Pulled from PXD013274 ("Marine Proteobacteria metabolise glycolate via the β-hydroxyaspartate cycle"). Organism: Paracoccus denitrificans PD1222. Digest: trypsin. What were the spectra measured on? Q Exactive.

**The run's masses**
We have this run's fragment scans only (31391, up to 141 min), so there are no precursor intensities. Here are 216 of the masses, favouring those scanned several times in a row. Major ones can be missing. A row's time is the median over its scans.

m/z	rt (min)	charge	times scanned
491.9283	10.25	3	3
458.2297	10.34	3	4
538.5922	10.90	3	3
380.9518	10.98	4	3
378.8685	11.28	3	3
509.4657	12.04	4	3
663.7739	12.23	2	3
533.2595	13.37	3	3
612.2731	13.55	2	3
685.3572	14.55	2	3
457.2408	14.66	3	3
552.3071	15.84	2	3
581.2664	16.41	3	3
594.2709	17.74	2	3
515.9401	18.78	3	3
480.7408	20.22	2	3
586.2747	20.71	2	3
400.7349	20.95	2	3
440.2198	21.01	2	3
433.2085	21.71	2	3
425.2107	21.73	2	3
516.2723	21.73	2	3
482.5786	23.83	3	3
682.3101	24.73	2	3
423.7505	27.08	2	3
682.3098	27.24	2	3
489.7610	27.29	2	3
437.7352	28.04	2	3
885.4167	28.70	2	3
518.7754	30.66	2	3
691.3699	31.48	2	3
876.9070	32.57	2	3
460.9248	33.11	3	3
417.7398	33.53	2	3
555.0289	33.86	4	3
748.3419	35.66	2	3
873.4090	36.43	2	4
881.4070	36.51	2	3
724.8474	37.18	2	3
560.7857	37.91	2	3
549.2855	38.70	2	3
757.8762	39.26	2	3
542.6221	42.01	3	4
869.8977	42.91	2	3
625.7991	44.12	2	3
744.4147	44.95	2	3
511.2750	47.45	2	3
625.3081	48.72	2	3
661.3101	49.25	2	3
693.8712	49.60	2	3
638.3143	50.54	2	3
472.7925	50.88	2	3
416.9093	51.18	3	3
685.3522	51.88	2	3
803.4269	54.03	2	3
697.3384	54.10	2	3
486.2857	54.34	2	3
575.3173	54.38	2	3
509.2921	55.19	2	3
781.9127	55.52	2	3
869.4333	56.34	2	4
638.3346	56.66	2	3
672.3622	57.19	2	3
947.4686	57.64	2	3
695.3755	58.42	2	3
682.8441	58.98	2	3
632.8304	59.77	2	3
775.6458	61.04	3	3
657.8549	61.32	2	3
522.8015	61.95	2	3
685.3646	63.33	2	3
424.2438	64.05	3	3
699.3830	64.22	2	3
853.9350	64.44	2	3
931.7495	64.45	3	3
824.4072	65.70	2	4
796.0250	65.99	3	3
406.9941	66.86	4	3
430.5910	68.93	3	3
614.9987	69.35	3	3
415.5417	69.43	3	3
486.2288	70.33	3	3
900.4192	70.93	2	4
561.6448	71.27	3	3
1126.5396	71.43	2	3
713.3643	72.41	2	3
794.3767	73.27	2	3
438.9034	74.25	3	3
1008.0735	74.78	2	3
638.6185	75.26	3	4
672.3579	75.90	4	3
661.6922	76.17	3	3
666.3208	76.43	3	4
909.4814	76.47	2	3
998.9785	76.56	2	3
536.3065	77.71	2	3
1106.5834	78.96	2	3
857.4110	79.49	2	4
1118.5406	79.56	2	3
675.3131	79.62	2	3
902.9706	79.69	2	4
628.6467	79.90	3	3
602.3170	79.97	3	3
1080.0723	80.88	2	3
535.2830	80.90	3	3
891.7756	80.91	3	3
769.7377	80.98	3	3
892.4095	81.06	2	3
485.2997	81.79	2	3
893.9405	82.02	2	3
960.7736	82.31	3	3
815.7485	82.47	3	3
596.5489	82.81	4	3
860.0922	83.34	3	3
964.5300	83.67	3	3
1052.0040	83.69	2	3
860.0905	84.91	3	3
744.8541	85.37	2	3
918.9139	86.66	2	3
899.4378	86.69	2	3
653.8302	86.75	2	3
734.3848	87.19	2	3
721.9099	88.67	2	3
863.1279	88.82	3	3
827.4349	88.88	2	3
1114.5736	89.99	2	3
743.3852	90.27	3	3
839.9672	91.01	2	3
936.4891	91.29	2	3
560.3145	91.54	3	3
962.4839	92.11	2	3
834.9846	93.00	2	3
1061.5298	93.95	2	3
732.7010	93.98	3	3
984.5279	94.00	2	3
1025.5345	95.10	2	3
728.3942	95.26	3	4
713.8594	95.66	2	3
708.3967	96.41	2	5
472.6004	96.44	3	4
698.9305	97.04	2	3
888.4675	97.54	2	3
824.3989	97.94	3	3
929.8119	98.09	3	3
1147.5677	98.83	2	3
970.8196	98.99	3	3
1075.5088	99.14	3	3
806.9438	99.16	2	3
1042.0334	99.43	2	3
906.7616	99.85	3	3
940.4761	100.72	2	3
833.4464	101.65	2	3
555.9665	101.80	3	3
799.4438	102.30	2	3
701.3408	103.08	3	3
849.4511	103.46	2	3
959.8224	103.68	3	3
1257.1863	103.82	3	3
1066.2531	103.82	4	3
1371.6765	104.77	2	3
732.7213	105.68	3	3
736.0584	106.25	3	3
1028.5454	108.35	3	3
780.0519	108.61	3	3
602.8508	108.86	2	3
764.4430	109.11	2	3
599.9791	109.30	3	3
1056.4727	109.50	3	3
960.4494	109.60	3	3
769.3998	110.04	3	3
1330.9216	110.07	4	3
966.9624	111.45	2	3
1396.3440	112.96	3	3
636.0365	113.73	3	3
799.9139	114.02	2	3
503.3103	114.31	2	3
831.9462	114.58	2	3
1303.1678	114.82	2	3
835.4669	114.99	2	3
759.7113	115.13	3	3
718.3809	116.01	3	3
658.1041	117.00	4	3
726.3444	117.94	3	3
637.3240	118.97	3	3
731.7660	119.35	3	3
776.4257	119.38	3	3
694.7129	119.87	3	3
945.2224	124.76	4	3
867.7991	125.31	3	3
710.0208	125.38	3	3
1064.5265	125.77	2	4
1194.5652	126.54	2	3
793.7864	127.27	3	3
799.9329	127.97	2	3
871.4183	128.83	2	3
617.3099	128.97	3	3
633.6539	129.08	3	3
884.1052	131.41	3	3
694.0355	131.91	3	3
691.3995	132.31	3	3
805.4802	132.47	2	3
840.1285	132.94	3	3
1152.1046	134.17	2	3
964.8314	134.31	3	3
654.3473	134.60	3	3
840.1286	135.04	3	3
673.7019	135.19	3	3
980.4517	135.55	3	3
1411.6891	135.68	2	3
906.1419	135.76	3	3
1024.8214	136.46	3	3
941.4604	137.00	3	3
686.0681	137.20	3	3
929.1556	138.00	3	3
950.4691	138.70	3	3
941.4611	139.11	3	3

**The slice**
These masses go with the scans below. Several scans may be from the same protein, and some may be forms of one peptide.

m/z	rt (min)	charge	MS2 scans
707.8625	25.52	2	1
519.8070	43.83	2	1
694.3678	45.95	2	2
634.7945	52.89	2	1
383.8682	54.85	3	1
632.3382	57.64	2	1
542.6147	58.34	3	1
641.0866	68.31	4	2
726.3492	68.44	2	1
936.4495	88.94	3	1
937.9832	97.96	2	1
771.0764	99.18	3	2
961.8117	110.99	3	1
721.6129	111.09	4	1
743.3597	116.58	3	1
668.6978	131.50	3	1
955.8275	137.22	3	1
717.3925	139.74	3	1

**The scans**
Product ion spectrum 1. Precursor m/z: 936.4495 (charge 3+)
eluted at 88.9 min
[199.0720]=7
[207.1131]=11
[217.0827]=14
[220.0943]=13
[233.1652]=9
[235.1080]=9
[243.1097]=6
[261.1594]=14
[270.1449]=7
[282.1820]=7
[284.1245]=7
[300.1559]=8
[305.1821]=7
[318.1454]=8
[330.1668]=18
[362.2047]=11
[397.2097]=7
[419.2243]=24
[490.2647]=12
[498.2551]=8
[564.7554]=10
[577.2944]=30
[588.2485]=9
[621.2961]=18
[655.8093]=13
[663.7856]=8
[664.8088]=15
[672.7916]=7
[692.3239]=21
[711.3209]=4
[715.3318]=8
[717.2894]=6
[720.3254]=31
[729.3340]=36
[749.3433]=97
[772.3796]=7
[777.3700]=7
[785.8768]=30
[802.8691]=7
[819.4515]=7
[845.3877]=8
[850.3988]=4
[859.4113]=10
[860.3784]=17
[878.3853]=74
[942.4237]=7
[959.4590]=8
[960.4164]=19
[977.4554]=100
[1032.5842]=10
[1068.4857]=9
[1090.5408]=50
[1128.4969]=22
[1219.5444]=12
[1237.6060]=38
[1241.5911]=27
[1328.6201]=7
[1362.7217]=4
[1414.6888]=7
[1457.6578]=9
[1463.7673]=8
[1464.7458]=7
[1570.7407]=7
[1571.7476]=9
Candidates, best first:
1) LADC(cam)QEKDPALSELFIVEGDSAGGSAK (99%)
Protein: DNA gyrase subunit B (gyrB, A1AZ36)
Fragment annotation: 305.1821 -> y3 +SAK; 362.2047 -> y4 +G; 419.2243 -> y5 +G; 490.2647 -> y6 +A; 577.2944 -> y7 +S; 692.3239 -> y8 +D; 749.3433 -> y9 +G; 878.3853 -> y10 +E; 977.4554 -> y11 +V; 1090.5408 -> y12 +I; 1237.6060 -> y13 +F; 300.1559 -> b3 +LAD; 588.2485 -> b5 +C(cam)Q; 717.2894 -> b6 +E; 845.3877 -> b7 +K; 960.4164 -> b8 +D; 1128.4969 -> b10 +PA; 564.7554 -> b10++; 1241.5911 -> b11 +L; 621.2961 -> b11++; 1328.6201 -> b12 +S; 664.8088 -> b12++; 1457.6578 -> b13 +E; 729.3340 -> b13++; 1570.7407 -> b14 +L; 785.8768 -> b14++; 859.4113 -> b15++ +F; 860.3784 -> y10-H2O; 655.8093 -> b12-H2O++; 720.3254 -> b13-H2O++; 777.3700 -> b14-NH3++; 850.3988 -> b15-H2O++; 199.0720 -> internal-SE-H2O; 217.0827 -> internal-SE; 233.1652 -> internal-LF-CO; 261.1594 -> internal-LF; 282.1820 -> internal-PAL; 284.1245 -> internal-DPA; 330.1668 -> internal-LSE; 397.2097 -> internal-DPAL; 498.2551 -> internal-PALSE; 1571.7476 -> b14 isotope

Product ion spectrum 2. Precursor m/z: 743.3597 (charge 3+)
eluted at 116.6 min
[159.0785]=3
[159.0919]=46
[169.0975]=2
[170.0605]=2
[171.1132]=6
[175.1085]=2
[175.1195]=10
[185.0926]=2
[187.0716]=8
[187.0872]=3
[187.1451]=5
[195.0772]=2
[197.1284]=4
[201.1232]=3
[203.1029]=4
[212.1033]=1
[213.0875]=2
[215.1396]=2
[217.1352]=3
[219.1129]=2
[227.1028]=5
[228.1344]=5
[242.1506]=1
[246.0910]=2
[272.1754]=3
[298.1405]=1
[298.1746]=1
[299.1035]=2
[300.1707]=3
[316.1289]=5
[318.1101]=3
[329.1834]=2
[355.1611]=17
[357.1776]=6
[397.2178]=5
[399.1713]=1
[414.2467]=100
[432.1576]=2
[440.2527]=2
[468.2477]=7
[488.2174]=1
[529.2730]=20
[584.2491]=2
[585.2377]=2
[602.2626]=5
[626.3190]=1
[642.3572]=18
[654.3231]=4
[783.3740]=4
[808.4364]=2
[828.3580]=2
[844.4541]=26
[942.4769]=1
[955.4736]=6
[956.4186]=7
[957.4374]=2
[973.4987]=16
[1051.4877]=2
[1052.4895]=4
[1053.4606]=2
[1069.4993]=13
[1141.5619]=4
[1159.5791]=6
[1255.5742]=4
Candidates, best first:
1) GLGEMNPEQLWETTLDPAAR (99%)
Protein: DNA gyrase subunit B (gyrB, A1AZ36)
Fragment annotation: 175.1195 -> y1 +R; 414.2467 -> y4 +PAA; 529.2730 -> y5 +D; 642.3572 -> y6 +L; 844.4541 -> y8 +TT; 973.4987 -> y9 +E; 1159.5791 -> y10 +W; 171.1132 -> b2 +GL; 228.1344 -> b3 +G; 357.1776 -> b4 +E; 488.2174 -> b5 +M; 602.2626 -> b6 +N; 828.3580 -> b8 +PE; 956.4186 -> b9 +Q; 1069.4993 -> b10 +L; 1255.5742 -> b11 +W; 300.1707 -> y3-NH3; 397.2178 -> y4-NH3; 1141.5619 -> y10-H2O; 584.2491 -> b6-H2O; 585.2377 -> b6-NH3; 1051.4877 -> b10-H2O; 329.1834 -> a4; 159.0785 -> internal-GE-CO; 169.0975 -> internal-PA; 175.1085 -> internal-TT-CO; 185.0926 -> internal-DP-CO; 187.0716 -> internal-GE; 187.1451 -> internal-TL-CO; 197.1284 -> internal-TL-H2O; 203.1029 -> internal-TT; 212.1033 -> internal-NP; 213.0875 -> internal-DP; 215.1396 -> internal-TL; 227.1028 -> internal-PE; 242.1506 -> internal-QL; 246.0910 -> internal-MN; 316.1289 -> internal-WE; 318.1101 -> internal-GEM; 355.1611 -> internal-PEQ; 432.1576 -> internal-GEMN; 468.2477 -> internal-PEQL; 654.3231 -> internal-PEQLW; 783.3740 -> internal-PEQLWE; 159.0919 -> Imm-W

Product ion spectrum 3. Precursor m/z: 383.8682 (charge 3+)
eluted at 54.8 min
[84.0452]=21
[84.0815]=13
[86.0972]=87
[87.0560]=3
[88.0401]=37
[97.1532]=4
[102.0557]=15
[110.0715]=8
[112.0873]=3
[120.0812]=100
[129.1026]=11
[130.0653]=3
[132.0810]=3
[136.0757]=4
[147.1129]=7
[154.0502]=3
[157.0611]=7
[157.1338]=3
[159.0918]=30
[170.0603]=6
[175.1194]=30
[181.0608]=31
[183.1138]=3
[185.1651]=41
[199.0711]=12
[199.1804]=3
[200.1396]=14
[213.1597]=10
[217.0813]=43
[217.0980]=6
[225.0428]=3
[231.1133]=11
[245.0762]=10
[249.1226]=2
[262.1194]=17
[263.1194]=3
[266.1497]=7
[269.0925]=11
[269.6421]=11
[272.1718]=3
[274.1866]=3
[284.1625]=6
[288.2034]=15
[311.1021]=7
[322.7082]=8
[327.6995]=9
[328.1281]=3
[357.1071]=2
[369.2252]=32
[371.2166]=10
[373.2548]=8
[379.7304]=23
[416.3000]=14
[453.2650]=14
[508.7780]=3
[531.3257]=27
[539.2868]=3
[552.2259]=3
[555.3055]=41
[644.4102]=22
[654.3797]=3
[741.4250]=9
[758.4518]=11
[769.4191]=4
Candidates, best first:
1) DEFNLDKLR (99%)
Protein: DNA gyrase subunit B (gyrB, A1AZ36)
Fragment annotation: 175.1194 -> y1 +R; 288.2034 -> y2 +L; 416.3000 -> y3 +K; 531.3257 -> y4 +D; 644.4102 -> y5 +L; 322.7082 -> y5++; 758.4518 -> y6 +N; 379.7304 -> y6++; 453.2650 -> y7++ +F; 245.0762 -> b2 +DE; 200.1396 -> y3-NH3++; 741.4250 -> y6-NH3; 371.2166 -> y6-NH3++; 508.7780 -> y8-H2O++; 88.0401 -> a1; 217.0813 -> a2; 262.1194 -> internal-FN; 84.0452 -> Imm-E-H2O; 84.0815 -> Imm-K-NH3; 86.0972 -> Imm-L/I; 87.0560 -> Imm-N; 102.0557 -> Imm-E; 112.0873 -> Imm-R-NH3; 120.0812 -> Imm-F

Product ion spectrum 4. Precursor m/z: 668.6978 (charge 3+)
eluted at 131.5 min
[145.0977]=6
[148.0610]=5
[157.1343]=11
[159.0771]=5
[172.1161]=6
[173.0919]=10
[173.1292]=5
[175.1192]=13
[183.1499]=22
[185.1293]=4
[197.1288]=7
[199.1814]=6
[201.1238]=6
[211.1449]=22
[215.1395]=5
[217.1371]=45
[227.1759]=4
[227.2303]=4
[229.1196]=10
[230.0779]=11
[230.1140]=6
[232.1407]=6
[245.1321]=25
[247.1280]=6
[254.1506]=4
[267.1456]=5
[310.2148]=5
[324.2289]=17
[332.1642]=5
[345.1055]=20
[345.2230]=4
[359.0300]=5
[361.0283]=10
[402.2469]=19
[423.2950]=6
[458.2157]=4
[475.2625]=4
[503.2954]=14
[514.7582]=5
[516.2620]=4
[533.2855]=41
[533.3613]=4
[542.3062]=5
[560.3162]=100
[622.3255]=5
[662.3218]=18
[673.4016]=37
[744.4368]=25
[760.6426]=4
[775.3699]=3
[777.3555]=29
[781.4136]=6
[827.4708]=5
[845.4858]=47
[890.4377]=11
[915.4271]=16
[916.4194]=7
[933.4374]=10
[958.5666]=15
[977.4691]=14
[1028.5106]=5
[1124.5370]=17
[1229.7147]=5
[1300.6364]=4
Candidates, best first:
1) MLSSDQIGTLITALGTGIGR (99%)
Protein: DNA gyrase subunit B (gyrB, A1AZ36)
Fragment annotation: 175.1192 -> y1 +R; 232.1407 -> y2 +G; 345.2230 -> y3 +I; 402.2469 -> y4 +G; 503.2954 -> y5 +T; 560.3162 -> y6 +G; 673.4016 -> y7 +L; 744.4368 -> y8 +A; 845.4858 -> y9 +T; 958.5666 -> y10 +I; 1229.7147 -> y13 +GTL; 245.1321 -> b2 +ML; 332.1642 -> b3 +S; 775.3699 -> b7; 933.4374 -> b9 +GT; 542.3062 -> y6-H2O; 827.4708 -> y9-H2O; 915.4271 -> b9-H2O; 1028.5106 -> b10-H2O; 217.1371 -> a2; 145.0977 -> internal-TA-CO; 157.1343 -> internal-AL-CO; 159.0771 -> internal-GT; 173.0919 -> internal-TA; 173.1292 -> internal-LS-CO; 185.1293 -> internal-AL; 197.1288 -> internal-TL-H2O; 199.1814 -> internal-LI-CO; 201.1238 -> internal-LS; 215.1395 -> internal-TL; 227.1759 -> internal-LI
Probable co-eluting peptide: DNDLPIIVFSLDEPGGFR, 3+, precursor 668.67. Ions: 230.0779 -> b2; 345.1055 -> b3; 533.2855 -> y5; 662.3218 -> y6; 777.3555 -> y7; 781.4136 -> b7; 890.4377 -> y8; 977.4691 -> y9; 1124.5370 -> y10

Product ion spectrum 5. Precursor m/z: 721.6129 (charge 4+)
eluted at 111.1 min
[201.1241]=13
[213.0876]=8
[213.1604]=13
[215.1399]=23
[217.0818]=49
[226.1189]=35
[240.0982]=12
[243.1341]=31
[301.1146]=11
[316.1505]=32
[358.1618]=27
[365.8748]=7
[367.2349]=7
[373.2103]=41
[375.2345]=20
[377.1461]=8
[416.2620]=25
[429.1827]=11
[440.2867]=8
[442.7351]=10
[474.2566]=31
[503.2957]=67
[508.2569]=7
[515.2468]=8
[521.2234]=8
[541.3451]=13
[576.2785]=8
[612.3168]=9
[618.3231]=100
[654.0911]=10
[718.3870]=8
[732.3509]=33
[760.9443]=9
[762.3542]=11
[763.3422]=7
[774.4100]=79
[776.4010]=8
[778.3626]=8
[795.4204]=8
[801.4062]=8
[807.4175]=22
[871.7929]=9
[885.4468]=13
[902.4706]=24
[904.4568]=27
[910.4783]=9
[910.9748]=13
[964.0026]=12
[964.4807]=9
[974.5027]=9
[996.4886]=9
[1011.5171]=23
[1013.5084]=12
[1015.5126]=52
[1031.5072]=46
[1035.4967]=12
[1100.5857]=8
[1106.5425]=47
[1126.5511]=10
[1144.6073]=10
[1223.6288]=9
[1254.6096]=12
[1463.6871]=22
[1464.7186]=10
Candidates, best first:
1) SEVYLKDEAALEDYLIEQGVDGASLR (99%)
Protein: DNA gyrase subunit B (gyrB, A1AZ36)
Fragment annotation: 375.2345 -> y3 +SLR; 503.2957 -> y5 +GA; 618.3231 -> y6 +D; 774.4100 -> y8 +GV; 902.4706 -> y9 +Q; 1031.5072 -> y10 +E; 1144.6073 -> y11 +I; 217.0818 -> b2 +SE; 316.1505 -> b3 +V; 964.4807 -> b8; 1035.4967 -> b9 +A; 1106.5425 -> b10 +A; 1463.6871 -> b13 +LED; 732.3509 -> b13++; 885.4468 -> y9-NH3; 442.7351 -> y9-H2O++; 1013.5084 -> y10-H2O; 201.1241 -> internal-SL; 215.1399 -> internal-LE-CO; 243.1341 -> internal-LE; 358.1618 -> internal-LED; 521.2234 -> internal-LEDY

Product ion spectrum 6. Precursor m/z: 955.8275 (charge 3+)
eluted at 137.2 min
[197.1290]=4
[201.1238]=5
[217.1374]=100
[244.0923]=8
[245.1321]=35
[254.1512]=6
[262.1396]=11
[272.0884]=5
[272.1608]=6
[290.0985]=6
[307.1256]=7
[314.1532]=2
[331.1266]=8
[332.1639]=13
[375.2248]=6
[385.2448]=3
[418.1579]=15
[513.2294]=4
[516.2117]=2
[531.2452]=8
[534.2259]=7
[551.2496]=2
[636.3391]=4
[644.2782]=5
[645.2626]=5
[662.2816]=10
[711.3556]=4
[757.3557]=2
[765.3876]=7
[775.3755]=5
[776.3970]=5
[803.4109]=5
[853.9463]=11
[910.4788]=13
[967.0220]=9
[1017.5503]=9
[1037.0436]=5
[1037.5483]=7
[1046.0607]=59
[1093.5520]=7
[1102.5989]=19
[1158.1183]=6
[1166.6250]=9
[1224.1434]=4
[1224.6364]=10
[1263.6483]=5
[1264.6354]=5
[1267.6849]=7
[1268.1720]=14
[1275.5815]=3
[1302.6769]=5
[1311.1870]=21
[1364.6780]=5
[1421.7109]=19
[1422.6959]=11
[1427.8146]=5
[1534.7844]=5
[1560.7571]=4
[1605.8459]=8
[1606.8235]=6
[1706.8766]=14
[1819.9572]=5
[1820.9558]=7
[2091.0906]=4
Relative to scan 4, the neutral mass is about 861.39 Da heavier. Recurring here: that scan's b2, b3 and b7. Shifted by that mass: scan 4's y4 to 1263.6483 (y11 here), y5 to 1364.6780 (y12 here), y6 to 1421.7109 (y13 here), y7 to 1534.7844 (y14 here), y8 to 1605.8459 (y15 here).
Candidates, best first:
1) MLSSDQIGTLITALGTGIGRDEFNLDK (99%)
Protein: DNA gyrase subunit B (gyrB, A1AZ36)
Fragment annotation: 262.1396 -> y2 +DK; 375.2248 -> y3 +L; 636.3391 -> y5 +FN; 765.3876 -> y6 +E; 1263.6483 -> y11; 1364.6780 -> y12 +T; 1421.7109 -> y13 +G; 711.3556 -> y13++; 1534.7844 -> y14 +L; 1605.8459 -> y15 +A; 803.4109 -> y15++; 1706.8766 -> y16 +T; 853.9463 -> y16++; 1819.9572 -> y17 +I; 910.4788 -> y17++; 967.0220 -> y18++ +L; 1017.5503 -> y19++ +T; 2091.0906 -> y20 +G; 1046.0607 -> y20++; 1102.5989 -> y21++ +I; 1166.6250 -> y22++ +Q; 1224.1434 -> y23++ +D; 1311.1870 -> y25++ +SS; 245.1321 -> b2 +ML; 332.1639 -> b3 +S; 534.2259 -> b5 +SD; 662.2816 -> b6 +Q; 775.3755 -> b7 +I; 1302.6769 -> b25++; 1037.0436 -> y20-H2O++; 1037.5483 -> y20-NH3++; 1158.1183 -> y22-NH3++; 314.1532 -> b3-H2O; 516.2117 -> b5-H2O; 644.2782 -> b6-H2O; 645.2626 -> b6-NH3; 757.3557 -> b7-H2O; 217.1374 -> a2; 201.1238 -> internal-LS; 244.0923 -> internal-DQ; 254.1512 -> internal-IGT-H2O; 272.0884 -> internal-SSD-H2O; 272.1608 -> internal-IGT; 290.0985 -> internal-SSD; 331.1266 -> internal-SDQ; 385.2448 -> internal-IGTL; 418.1579 -> internal-SSDQ; 1224.6364 -> y23++ isotope; 1820.9558 -> y17 isotope

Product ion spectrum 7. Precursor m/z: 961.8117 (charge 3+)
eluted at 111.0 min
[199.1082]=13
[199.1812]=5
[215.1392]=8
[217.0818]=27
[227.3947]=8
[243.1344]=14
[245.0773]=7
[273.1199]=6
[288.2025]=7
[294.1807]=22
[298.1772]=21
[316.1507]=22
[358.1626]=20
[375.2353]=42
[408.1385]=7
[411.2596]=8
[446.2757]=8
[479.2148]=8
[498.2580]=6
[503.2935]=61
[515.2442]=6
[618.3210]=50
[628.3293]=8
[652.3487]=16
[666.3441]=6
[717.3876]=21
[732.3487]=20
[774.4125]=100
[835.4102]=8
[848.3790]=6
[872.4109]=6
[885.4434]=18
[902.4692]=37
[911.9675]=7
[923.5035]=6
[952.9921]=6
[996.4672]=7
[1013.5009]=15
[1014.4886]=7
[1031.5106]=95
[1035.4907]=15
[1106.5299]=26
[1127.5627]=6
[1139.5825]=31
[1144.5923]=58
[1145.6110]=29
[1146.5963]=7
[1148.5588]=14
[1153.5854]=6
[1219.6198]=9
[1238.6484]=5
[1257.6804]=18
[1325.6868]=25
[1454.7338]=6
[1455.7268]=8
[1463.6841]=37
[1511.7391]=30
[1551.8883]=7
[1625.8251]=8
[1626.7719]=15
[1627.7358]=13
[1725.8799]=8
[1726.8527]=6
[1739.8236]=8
The same neutral mass as scan 5, at another charge and at about the same time. Shared peaks include scan 5's b13++, y3, y5, y6, y8, y9, y10 and y11.
Candidates, best first:
1) SEVYLKDEAALEDYLIEQGVDGASLR (99%)
Protein: DNA gyrase subunit B (gyrB, A1AZ36)
Fragment annotation: 288.2025 -> y2 +LR; 375.2353 -> y3 +S; 446.2757 -> y4 +A; 503.2935 -> y5 +G; 618.3210 -> y6 +D; 717.3876 -> y7 +V; 774.4125 -> y8 +G; 902.4692 -> y9 +Q; 1031.5106 -> y10 +E; 1144.5923 -> y11 +I; 1257.6804 -> y12 +L; 217.0818 -> b2 +SE; 316.1507 -> b3 +V; 479.2148 -> b4 +Y; 835.4102 -> b7 +LKD; 1035.4907 -> b9 +EA; 1106.5299 -> b10 +A; 1219.6198 -> b11 +L; 1463.6841 -> b13 +ED; 732.3487 -> b13++; 1739.8236 -> b15 +YL; 885.4434 -> y9-NH3; 1013.5009 -> y10-H2O; 1014.4886 -> y10-NH3; 1127.5627 -> y11-NH3; 215.1392 -> internal-LE-CO; 243.1344 -> internal-LE; 245.0773 -> internal-DE; 358.1626 -> internal-LED; 408.1385 -> internal-EDY
Probable co-eluting peptide: VPTLGESVSEATVATWFK, 2+, precursor 961.51. Ions: 294.1807 -> y2; 298.1772 -> b3; 411.2596 -> b4; 652.3487 -> y5; 923.5035 -> y8; 1238.6484 -> y11; 1511.7391 -> y14; 1725.8799 -> y16

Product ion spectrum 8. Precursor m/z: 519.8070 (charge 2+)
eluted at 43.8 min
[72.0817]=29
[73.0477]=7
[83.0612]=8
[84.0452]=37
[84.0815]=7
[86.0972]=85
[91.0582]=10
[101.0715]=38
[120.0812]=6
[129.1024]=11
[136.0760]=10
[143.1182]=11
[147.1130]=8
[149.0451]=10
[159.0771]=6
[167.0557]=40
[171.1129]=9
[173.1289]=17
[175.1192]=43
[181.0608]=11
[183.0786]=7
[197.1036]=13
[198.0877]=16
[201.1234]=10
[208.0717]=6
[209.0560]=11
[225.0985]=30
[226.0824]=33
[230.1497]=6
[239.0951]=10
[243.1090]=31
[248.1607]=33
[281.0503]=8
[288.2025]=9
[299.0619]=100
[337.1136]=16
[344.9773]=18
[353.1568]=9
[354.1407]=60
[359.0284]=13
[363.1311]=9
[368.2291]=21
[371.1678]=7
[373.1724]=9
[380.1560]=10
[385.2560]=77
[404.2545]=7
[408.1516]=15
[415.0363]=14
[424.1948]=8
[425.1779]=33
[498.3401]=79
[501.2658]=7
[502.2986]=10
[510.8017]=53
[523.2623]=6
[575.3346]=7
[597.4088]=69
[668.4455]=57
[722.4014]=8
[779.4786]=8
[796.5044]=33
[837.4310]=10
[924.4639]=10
Candidates, best first:
1) QNQAVLPLR (99%)
Protein: DNA gyrase subunit B (gyrB, A1AZ36)
Fragment annotation: 175.1192 -> y1 +R; 288.2025 -> y2 +L; 385.2560 -> y3 +P; 498.3401 -> y4 +L; 597.4088 -> y5 +V; 668.4455 -> y6 +A; 796.5044 -> y7 +Q; 243.1090 -> b2 +QN; 371.1678 -> b3 +Q; 368.2291 -> y3-NH3; 779.4786 -> y7-NH3; 225.0985 -> b2-H2O; 226.0824 -> b2-NH3; 353.1568 -> b3-H2O; 354.1407 -> b3-NH3; 424.1948 -> b4-H2O; 425.1779 -> b4-NH3; 523.2623 -> b5-H2O; 101.0715 -> a1; 510.8017 -> precursor-H2O++; 143.1182 -> internal-AV-CO; 171.1129 -> internal-AV; 72.0817 -> Imm-V; 84.0452 -> Imm-Q-NH3; 86.0972 -> Imm-L/I

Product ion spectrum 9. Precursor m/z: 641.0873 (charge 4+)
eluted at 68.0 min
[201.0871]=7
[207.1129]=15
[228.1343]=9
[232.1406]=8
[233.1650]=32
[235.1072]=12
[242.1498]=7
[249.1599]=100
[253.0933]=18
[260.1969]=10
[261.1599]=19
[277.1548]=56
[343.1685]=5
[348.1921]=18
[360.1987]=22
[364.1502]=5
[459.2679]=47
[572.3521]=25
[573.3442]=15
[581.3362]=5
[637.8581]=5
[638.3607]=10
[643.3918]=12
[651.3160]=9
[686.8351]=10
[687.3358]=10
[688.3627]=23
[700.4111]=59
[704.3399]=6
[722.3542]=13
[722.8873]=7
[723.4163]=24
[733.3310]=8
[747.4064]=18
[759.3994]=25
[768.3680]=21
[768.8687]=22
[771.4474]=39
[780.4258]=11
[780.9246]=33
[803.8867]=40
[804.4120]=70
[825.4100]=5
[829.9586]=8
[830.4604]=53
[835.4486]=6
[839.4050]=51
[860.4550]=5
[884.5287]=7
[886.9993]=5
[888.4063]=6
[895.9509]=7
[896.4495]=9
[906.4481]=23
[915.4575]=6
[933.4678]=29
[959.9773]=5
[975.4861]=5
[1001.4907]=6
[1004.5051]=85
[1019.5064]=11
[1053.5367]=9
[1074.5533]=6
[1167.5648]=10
Candidates, best first:
1) AYPTHYPPHITEQAAIAGALVQGR (99%)
Protein: DNA gyrase subunit B (gyrB, A1AZ36)
Fragment annotation: 232.1406 -> y2 +GR; 360.1987 -> y3 +Q; 459.2679 -> y4 +V; 572.3521 -> y5 +L; 643.3918 -> y6 +A; 700.4111 -> y7 +G; 771.4474 -> y8 +A; 884.5287 -> y9 +I; 235.1072 -> b2 +AY; 733.3310 -> b6; 704.3399 -> b12++; 768.3680 -> b13++ +Q; 803.8867 -> b14++ +A; 839.4050 -> b15++ +A; 895.9509 -> b16++ +I; 959.9773 -> b18++ +AG; 343.1685 -> y3-NH3; 207.1129 -> a2; 242.1498 -> internal-IAG; 768.8687 -> b13++ isotope; 896.4495 -> b16++ isotope

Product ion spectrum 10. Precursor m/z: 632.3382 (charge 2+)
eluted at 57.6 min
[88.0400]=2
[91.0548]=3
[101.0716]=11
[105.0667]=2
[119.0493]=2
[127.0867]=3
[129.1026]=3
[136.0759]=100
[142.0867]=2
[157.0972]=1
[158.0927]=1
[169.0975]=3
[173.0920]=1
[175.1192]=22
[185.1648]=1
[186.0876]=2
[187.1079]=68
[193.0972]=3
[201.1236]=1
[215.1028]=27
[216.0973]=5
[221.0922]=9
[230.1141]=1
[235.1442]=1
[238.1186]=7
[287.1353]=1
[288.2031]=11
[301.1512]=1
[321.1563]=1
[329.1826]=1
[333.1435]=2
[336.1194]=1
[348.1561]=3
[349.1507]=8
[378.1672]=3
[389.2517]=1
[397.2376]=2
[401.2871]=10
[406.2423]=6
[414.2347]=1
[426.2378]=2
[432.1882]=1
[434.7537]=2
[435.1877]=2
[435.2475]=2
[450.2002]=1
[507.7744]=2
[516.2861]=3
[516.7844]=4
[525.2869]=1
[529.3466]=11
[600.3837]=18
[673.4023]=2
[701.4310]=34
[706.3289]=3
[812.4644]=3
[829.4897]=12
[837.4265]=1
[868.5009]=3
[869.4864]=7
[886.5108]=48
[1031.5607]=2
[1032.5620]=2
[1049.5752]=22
Candidates, best first:
1) DVYGQTAQLIR (99%)
Protein: DNA gyrase subunit B (gyrB, A1AZ36)
Fragment annotation: 175.1192 -> y1 +R; 288.2031 -> y2 +I; 401.2871 -> y3 +L; 529.3466 -> y4 +Q; 600.3837 -> y5 +A; 701.4310 -> y6 +T; 829.4897 -> y7 +Q; 886.5108 -> y8 +G; 1049.5752 -> y9 +Y; 525.2869 -> y9++; 215.1028 -> b2 +DV; 378.1672 -> b3 +Y; 435.1877 -> b4 +G; 158.0927 -> y1-NH3; 812.4644 -> y7-NH3; 406.2423 -> y7-H2O++; 868.5009 -> y8-H2O; 869.4864 -> y8-NH3; 434.7537 -> y8-H2O++; 435.2475 -> y8-NH3++; 1031.5607 -> y9-H2O; 516.2861 -> y9-H2O++; 88.0400 -> a1; 187.1079 -> a2; 173.0920 -> internal-TA; 186.0876 -> internal-GQ; 193.0972 -> internal-YG-CO; 221.0922 -> internal-YG; 230.1141 -> internal-QT; 287.1353 -> internal-GQT; 301.1512 -> internal-QTA; 349.1507 -> internal-YGQ; 414.2347 -> internal-TAQL; 450.2002 -> internal-YGQT; 101.0716 -> Imm-Q; 136.0759 -> Imm-Y; 516.7844 -> y9-H2O++ isotope

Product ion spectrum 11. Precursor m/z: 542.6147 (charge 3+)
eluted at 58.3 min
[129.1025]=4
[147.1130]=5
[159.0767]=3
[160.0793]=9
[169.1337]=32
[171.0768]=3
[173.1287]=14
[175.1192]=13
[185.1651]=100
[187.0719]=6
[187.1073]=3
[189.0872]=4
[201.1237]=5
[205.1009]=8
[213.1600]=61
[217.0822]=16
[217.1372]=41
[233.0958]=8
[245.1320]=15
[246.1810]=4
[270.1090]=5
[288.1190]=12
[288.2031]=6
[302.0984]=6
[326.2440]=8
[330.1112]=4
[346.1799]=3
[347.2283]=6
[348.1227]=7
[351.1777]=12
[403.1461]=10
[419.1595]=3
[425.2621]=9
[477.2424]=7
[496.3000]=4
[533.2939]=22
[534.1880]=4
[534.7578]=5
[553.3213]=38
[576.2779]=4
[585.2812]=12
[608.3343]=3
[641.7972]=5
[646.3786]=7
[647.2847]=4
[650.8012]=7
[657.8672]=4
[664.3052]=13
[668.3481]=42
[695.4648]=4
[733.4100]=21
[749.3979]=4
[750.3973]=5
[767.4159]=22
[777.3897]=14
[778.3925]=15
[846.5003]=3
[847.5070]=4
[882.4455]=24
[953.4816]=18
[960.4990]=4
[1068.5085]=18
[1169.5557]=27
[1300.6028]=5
Candidates, best first:
1) IVIMTDADVDGAHIR (99%)
Protein: DNA gyrase subunit B (gyrB, A1AZ36)
Fragment annotation: 175.1192 -> y1 +R; 288.2031 -> y2 +I; 425.2621 -> y3 +H; 496.3000 -> y4 +A; 553.3213 -> y5 +G; 668.3481 -> y6 +D; 767.4159 -> y7 +V; 882.4455 -> y8 +D; 953.4816 -> y9 +A; 477.2424 -> y9++; 1068.5085 -> y10 +D; 534.7578 -> y10++; 1169.5557 -> y11 +T; 585.2812 -> y11++; 1300.6028 -> y12 +M; 650.8012 -> y12++; 213.1600 -> b2 +IV; 326.2440 -> b3 +I; 750.3973 -> y7-NH3; 576.2779 -> y11-H2O++; 641.7972 -> y12-H2O++; 185.1651 -> a2; 159.0767 -> internal-DA-CO; 187.0719 -> internal-DA; 189.0872 -> internal-TD-CO; 205.1009 -> internal-MT-CO; 217.0822 -> internal-TD; 217.1372 -> internal-IM-CO; 233.0958 -> internal-MT; 245.1320 -> internal-IM; 270.1090 -> internal-TDA-H2O; 288.1190 -> internal-TDA; 302.0984 -> internal-DAD; 330.1112 -> internal-MTD-H2O; 346.1799 -> internal-IMT; 348.1227 -> internal-MTD; 403.1461 -> internal-TDAD; 419.1595 -> internal-MTDA
Probable co-eluting peptide: VNHPSEILSIGETVK, 3+, precursor 541.63. Ions: 147.1130 -> y1; 246.1810 -> y2; 347.2283 -> y3; 351.1777 -> b3; 533.2939 -> y5; 646.3786 -> y6; 664.3052 -> b6; 733.4100 -> y7; 777.3897 -> b7

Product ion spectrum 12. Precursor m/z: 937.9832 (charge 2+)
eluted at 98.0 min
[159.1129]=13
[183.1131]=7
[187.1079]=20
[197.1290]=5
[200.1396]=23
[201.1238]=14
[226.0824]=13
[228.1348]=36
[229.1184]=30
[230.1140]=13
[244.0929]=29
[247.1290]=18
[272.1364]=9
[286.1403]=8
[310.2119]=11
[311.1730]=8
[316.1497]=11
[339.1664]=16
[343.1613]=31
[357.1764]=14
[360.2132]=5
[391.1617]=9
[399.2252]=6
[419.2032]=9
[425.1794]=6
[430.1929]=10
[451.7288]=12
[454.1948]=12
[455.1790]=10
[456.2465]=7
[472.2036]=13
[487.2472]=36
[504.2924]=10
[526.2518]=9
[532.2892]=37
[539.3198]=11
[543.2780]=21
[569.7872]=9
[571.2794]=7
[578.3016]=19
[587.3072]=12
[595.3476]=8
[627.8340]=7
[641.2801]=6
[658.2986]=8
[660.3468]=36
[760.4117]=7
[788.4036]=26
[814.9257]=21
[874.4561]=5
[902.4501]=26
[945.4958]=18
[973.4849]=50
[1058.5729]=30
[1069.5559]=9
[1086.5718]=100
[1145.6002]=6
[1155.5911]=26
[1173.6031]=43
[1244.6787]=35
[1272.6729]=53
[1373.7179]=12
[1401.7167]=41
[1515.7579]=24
Candidates, best first:
1) RDFIQQNALSVENLDI (99%)
Protein: DNA gyrase subunit B (gyrB, A1AZ36)
Fragment annotation: 247.1290 -> y2 +DI; 360.2132 -> y3 +L; 272.1364 -> b2 +RD; 419.2032 -> b3 +F; 532.2892 -> b4 +I; 660.3468 -> b5 +Q; 788.4036 -> b6 +Q; 902.4501 -> b7 +N; 973.4849 -> b8 +A; 487.2472 -> b8++; 1086.5718 -> b9 +L; 1173.6031 -> b10 +S; 587.3072 -> b10++; 1272.6729 -> b11 +V; 1401.7167 -> b12 +E; 1515.7579 -> b13 +N; 814.9257 -> b14++ +L; 229.1184 -> y2-H2O; 456.2465 -> y4-H2O; 1155.5911 -> b10-H2O; 578.3016 -> b10-H2O++; 627.8340 -> b11-H2O++; 504.2924 -> a4; 760.4117 -> a6; 874.4561 -> a7; 945.4958 -> a8; 1058.5729 -> a9; 1244.6787 -> a11; 1373.7179 -> a12; 159.1129 -> internal-SV-CO; 183.1131 -> internal-LS-H2O; 187.1079 -> internal-SV; 200.1396 -> internal-NL-CO; 201.1238 -> internal-LS; 226.0824 -> internal-EN-H2O; 228.1348 -> internal-NL; 244.0929 -> internal-EN; 316.1497 -> internal-SVE; 339.1664 -> internal-ENL-H2O; 343.1613 -> internal-VEN; 357.1764 -> internal-ENL; 430.1929 -> internal-SVEN; 472.2036 -> internal-ENLD

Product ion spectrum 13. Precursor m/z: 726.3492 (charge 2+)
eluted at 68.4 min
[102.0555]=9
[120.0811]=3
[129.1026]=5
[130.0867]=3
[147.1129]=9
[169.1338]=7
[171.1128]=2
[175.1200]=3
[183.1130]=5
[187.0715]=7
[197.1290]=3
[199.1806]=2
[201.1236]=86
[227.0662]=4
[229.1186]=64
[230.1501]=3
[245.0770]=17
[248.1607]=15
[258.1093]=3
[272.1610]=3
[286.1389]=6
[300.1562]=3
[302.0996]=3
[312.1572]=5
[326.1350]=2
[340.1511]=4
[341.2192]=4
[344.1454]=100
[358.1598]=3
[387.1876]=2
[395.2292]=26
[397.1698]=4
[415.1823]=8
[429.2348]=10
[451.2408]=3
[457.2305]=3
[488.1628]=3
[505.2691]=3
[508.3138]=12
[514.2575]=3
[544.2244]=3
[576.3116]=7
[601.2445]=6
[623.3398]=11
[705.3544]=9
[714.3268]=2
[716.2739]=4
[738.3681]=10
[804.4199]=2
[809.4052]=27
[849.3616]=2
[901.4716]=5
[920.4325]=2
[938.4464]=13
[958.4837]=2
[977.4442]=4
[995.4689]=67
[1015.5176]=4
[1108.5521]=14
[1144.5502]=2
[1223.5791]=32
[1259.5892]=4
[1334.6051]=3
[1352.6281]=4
Candidates, best first:
1) VEDLGEADDIFTK (99%)
Protein: DNA gyrase subunit B (gyrB, A1AZ36)
Fragment annotation: 147.1129 -> y1 +K; 248.1607 -> y2 +T; 395.2292 -> y3 +F; 508.3138 -> y4 +I; 623.3398 -> y5 +D; 738.3681 -> y6 +D; 809.4052 -> y7 +A; 938.4464 -> y8 +E; 995.4689 -> y9 +G; 1108.5521 -> y10 +L; 1223.5791 -> y11 +D; 1352.6281 -> y12 +E; 229.1186 -> b2 +VE; 344.1454 -> b3 +D; 457.2305 -> b4 +L; 714.3268 -> b7 +GEA; 129.1026 -> y1-H2O; 130.0867 -> y1-NH3; 230.1501 -> y2-H2O; 920.4325 -> y8-H2O; 1334.6051 -> y12-H2O; 326.1350 -> b3-H2O; 201.1236 -> a2; 429.2348 -> a4; 171.1128 -> internal-LG; 187.0715 -> internal-GE; 227.0662 -> internal-ED-H2O; 245.0770 -> internal-ED; 258.1093 -> internal-GEA; 286.1389 -> internal-DLG; 300.1562 -> internal-LGE; 302.0996 -> internal-ADD; 340.1511 -> internal-EDL-H2O; 358.1598 -> internal-EDL; 415.1823 -> internal-EDLG; 102.0555 -> Imm-E; 120.0811 -> Imm-F

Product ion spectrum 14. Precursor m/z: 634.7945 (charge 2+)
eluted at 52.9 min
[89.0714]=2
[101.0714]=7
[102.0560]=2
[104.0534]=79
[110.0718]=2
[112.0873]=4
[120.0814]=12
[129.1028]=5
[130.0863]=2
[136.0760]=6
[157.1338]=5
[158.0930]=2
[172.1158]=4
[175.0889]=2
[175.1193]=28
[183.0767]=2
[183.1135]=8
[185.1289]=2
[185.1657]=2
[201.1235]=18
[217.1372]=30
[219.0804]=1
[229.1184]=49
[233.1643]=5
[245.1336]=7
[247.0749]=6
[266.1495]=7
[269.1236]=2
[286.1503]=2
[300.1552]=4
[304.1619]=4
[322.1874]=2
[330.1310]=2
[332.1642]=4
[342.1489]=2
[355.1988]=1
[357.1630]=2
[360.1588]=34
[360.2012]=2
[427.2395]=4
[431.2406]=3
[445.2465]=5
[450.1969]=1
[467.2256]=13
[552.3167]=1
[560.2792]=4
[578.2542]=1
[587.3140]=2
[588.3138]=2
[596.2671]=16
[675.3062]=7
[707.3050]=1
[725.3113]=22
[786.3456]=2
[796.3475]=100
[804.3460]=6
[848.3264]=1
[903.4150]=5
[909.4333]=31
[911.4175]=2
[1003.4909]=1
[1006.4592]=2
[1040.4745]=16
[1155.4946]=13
Candidates, best first:
1) LDMIAEEYER (99%)
Protein: DNA gyrase subunit B (gyrB, A1AZ36)
Fragment annotation: 175.1193 -> y1 +R; 304.1619 -> y2 +E; 467.2256 -> y3 +Y; 596.2671 -> y4 +E; 725.3113 -> y5 +E; 796.3475 -> y6 +A; 909.4333 -> y7 +I; 1040.4745 -> y8 +M; 1155.4946 -> y9 +D; 578.2542 -> y9++; 229.1184 -> b2 +LD; 360.1588 -> b3 +M; 158.0930 -> y1-NH3; 286.1503 -> y2-H2O; 450.1969 -> y3-NH3; 707.3050 -> y5-H2O; 342.1489 -> b3-H2O; 201.1235 -> a2; 332.1642 -> a3; 157.1338 -> internal-IA-CO; 185.1289 -> internal-IA; 217.1372 -> internal-MI-CO; 219.0804 -> internal-DM-CO; 245.1336 -> internal-MI; 247.0749 -> internal-DM; 330.1310 -> internal-AEE; 102.0560 -> Imm-E; 104.0534 -> Imm-M; 112.0873 -> Imm-R-NH3; 136.0760 -> Imm-Y

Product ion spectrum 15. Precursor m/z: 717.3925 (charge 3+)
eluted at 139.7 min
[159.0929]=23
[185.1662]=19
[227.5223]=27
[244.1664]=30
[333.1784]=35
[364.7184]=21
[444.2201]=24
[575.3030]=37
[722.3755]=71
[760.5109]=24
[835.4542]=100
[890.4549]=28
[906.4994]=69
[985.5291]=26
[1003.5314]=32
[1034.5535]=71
Candidates, best first:
1) GIPIHGPMSLLQAIFLEGEK (90%)
Protein: DNA gyrase subunit B (gyrB, A1AZ36)
Fragment annotation: 333.1784 -> y3 +GEK; 575.3030 -> y5 +LE; 722.3755 -> y6 +F; 835.4542 -> y7 +I; 906.4994 -> y8 +A; 1034.5535 -> y9 +Q; 890.4549 -> b9; 1003.5314 -> b10 +L; 985.5291 -> b10-H2O

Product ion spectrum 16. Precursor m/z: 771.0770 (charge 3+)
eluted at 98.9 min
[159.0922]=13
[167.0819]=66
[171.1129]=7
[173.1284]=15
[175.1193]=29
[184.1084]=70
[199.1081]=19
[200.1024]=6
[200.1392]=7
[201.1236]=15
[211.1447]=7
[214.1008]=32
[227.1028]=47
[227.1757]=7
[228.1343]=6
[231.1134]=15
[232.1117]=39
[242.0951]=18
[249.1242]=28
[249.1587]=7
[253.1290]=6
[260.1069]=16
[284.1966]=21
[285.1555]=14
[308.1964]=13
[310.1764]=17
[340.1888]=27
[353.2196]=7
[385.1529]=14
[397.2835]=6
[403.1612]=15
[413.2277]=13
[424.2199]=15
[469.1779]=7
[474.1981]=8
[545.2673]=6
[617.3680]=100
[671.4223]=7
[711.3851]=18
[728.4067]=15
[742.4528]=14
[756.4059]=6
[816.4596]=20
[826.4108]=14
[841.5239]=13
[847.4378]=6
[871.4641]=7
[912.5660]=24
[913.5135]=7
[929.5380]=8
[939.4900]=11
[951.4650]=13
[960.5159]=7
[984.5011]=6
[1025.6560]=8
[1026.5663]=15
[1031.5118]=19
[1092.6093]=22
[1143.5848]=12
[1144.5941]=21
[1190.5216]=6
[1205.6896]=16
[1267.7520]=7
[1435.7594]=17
Candidates, best first:
1) QMPELIEAGHLYIAQPPLYK (90%)
Protein: DNA gyrase subunit B (gyrB, A1AZ36)
Fragment annotation: 310.1764 -> y2 +YK; 617.3680 -> y5 +PPL; 816.4596 -> y7 +AQ; 929.5380 -> y8 +I; 1092.6093 -> y9 +Y; 1205.6896 -> y10 +L; 913.5135 -> y16++; 1026.5663 -> y18++ +PE; 260.1069 -> b2 +QM; 728.4067 -> y6-NH3; 242.0951 -> b2-H2O; 469.1779 -> b4-NH3; 951.4650 -> b9-H2O; 232.1117 -> a2; 308.1964 -> internal-PPL; 340.1888 -> internal-PEL

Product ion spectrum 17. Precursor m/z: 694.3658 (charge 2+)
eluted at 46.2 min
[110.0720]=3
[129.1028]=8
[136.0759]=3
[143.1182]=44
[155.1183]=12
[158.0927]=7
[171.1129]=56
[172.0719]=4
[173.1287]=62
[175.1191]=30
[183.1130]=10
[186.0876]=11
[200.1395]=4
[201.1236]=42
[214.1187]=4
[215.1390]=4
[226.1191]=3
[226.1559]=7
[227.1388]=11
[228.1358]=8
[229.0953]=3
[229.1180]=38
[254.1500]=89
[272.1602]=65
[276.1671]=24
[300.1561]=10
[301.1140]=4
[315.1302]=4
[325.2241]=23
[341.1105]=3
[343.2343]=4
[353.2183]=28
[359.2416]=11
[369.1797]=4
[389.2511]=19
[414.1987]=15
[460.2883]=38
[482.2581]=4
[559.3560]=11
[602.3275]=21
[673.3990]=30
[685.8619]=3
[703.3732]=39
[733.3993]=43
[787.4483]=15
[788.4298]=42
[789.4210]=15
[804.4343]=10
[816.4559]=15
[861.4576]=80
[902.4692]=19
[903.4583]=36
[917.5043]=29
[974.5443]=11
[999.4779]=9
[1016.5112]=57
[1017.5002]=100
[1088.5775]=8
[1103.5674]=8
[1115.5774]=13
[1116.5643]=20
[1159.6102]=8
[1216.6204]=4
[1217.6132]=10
Candidates, best first:
1) LGNGETLTGADLAR (95%)
Protein: DNA gyrase subunit B (gyrB, A1AZ36)
Fragment annotation: 175.1191 -> y1 +R; 359.2416 -> y3 +LA; 602.3275 -> y6 +GAD; 703.3732 -> y7 +T; 816.4559 -> y8 +L; 917.5043 -> y9 +T; 1103.5674 -> y11 +GE; 1217.6132 -> y12 +N; 171.1129 -> b2 +LG; 158.0927 -> y1-NH3; 143.1182 -> a2
Probable co-eluting peptide: GLTVNDNNVALTR, 2+, precursor 693.87. Ions: 272.1602 -> b3; 276.1671 -> y2; 389.2511 -> y3; 460.2883 -> y4; 559.3560 -> y5; 673.3990 -> y6; 902.4692 -> y8; 1016.5112 -> y9; 1115.5774 -> y10

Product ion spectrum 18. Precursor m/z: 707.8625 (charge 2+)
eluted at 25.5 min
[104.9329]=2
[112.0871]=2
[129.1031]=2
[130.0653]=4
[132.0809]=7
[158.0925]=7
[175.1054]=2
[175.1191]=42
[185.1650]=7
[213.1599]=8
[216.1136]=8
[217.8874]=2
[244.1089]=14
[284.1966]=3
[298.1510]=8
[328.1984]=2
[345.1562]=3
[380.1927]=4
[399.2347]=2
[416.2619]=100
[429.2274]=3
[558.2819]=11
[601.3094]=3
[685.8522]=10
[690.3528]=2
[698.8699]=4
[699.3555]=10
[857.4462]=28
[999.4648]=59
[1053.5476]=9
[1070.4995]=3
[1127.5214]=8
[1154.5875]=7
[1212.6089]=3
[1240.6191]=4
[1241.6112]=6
Candidates, best first:
1) GWTGRPTQDAGIR (99%)
Protein: DNA gyrase subunit B (gyrB, A1AZ36)
Fragment annotation: 175.1191 -> y1 +R; 416.2619 -> y4 +AGI; 857.4462 -> y8; 429.2274 -> y8++; 244.1089 -> b2 +GW; 345.1562 -> b3 +T; 558.2819 -> b5 +GR; 999.4648 -> b9; 1070.4995 -> b10 +A; 1127.5214 -> b11 +G; 1240.6191 -> b12 +I; 158.0925 -> y1-NH3; 328.1984 -> y3-NH3; 399.2347 -> y4-NH3; 1053.5476 -> y10-NH3; 1154.5875 -> y11-NH3; 216.1136 -> a2; 1212.6089 -> a12; 699.3555 -> precursor-NH3++; 112.0871 -> Imm-R-NH3

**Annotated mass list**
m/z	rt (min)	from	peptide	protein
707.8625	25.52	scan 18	GWTGRPTQDAGIR	gyrB
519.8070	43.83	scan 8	QNQAVLPLR	gyrB
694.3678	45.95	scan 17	LGNGETLTGADLAR	gyrB
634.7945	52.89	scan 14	LDMIAEEYER	gyrB
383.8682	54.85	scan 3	DEFNLDKLR	gyrB
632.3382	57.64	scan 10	DVYGQTAQLIR	gyrB
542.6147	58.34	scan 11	IVIMTDADVDGAHIR	gyrB
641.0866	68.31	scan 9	AYPTHYPPHITEQAAIAGALVQGR	gyrB
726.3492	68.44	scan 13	VEDLGEADDIFTK	gyrB
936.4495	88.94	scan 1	LADC(cam)QEKDPALSELFIVEGDSAGGSAK	gyrB
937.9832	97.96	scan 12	RDFIQQNALSVENLDI	gyrB
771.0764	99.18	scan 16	QMPELIEAGHLYIAQPPLYK	gyrB
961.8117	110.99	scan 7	SEVYLKDEAALEDYLIEQGVDGASLR	gyrB
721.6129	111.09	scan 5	SEVYLKDEAALEDYLIEQGVDGASLR	gyrB
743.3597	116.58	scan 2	GLGEMNPEQLWETTLDPAAR	gyrB
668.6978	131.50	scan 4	MLSSDQIGTLITALGTGIGR	gyrB
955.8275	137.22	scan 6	MLSSDQIGTLITALGTGIGRDEFNLDK	gyrB
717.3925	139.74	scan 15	GIPIHGPMSLLQAIFLEGEK	gyrB

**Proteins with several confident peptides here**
- Scans 1, 2, 3, 4, 5, 6, 7, 8, 9, 10, 11, 12, 13, 14, 15, 16, 17 and 18: 17 peptides of DNA gyrase subunit B (gyrB, A1AZ36). These scans cover residues 422-448, 454-462, 476-504, 508-522, 532-551, 557-596, 610-633, 649-671, 707-717, 721-740, 749-768, 775-787 and 797-812 of its 812 residues.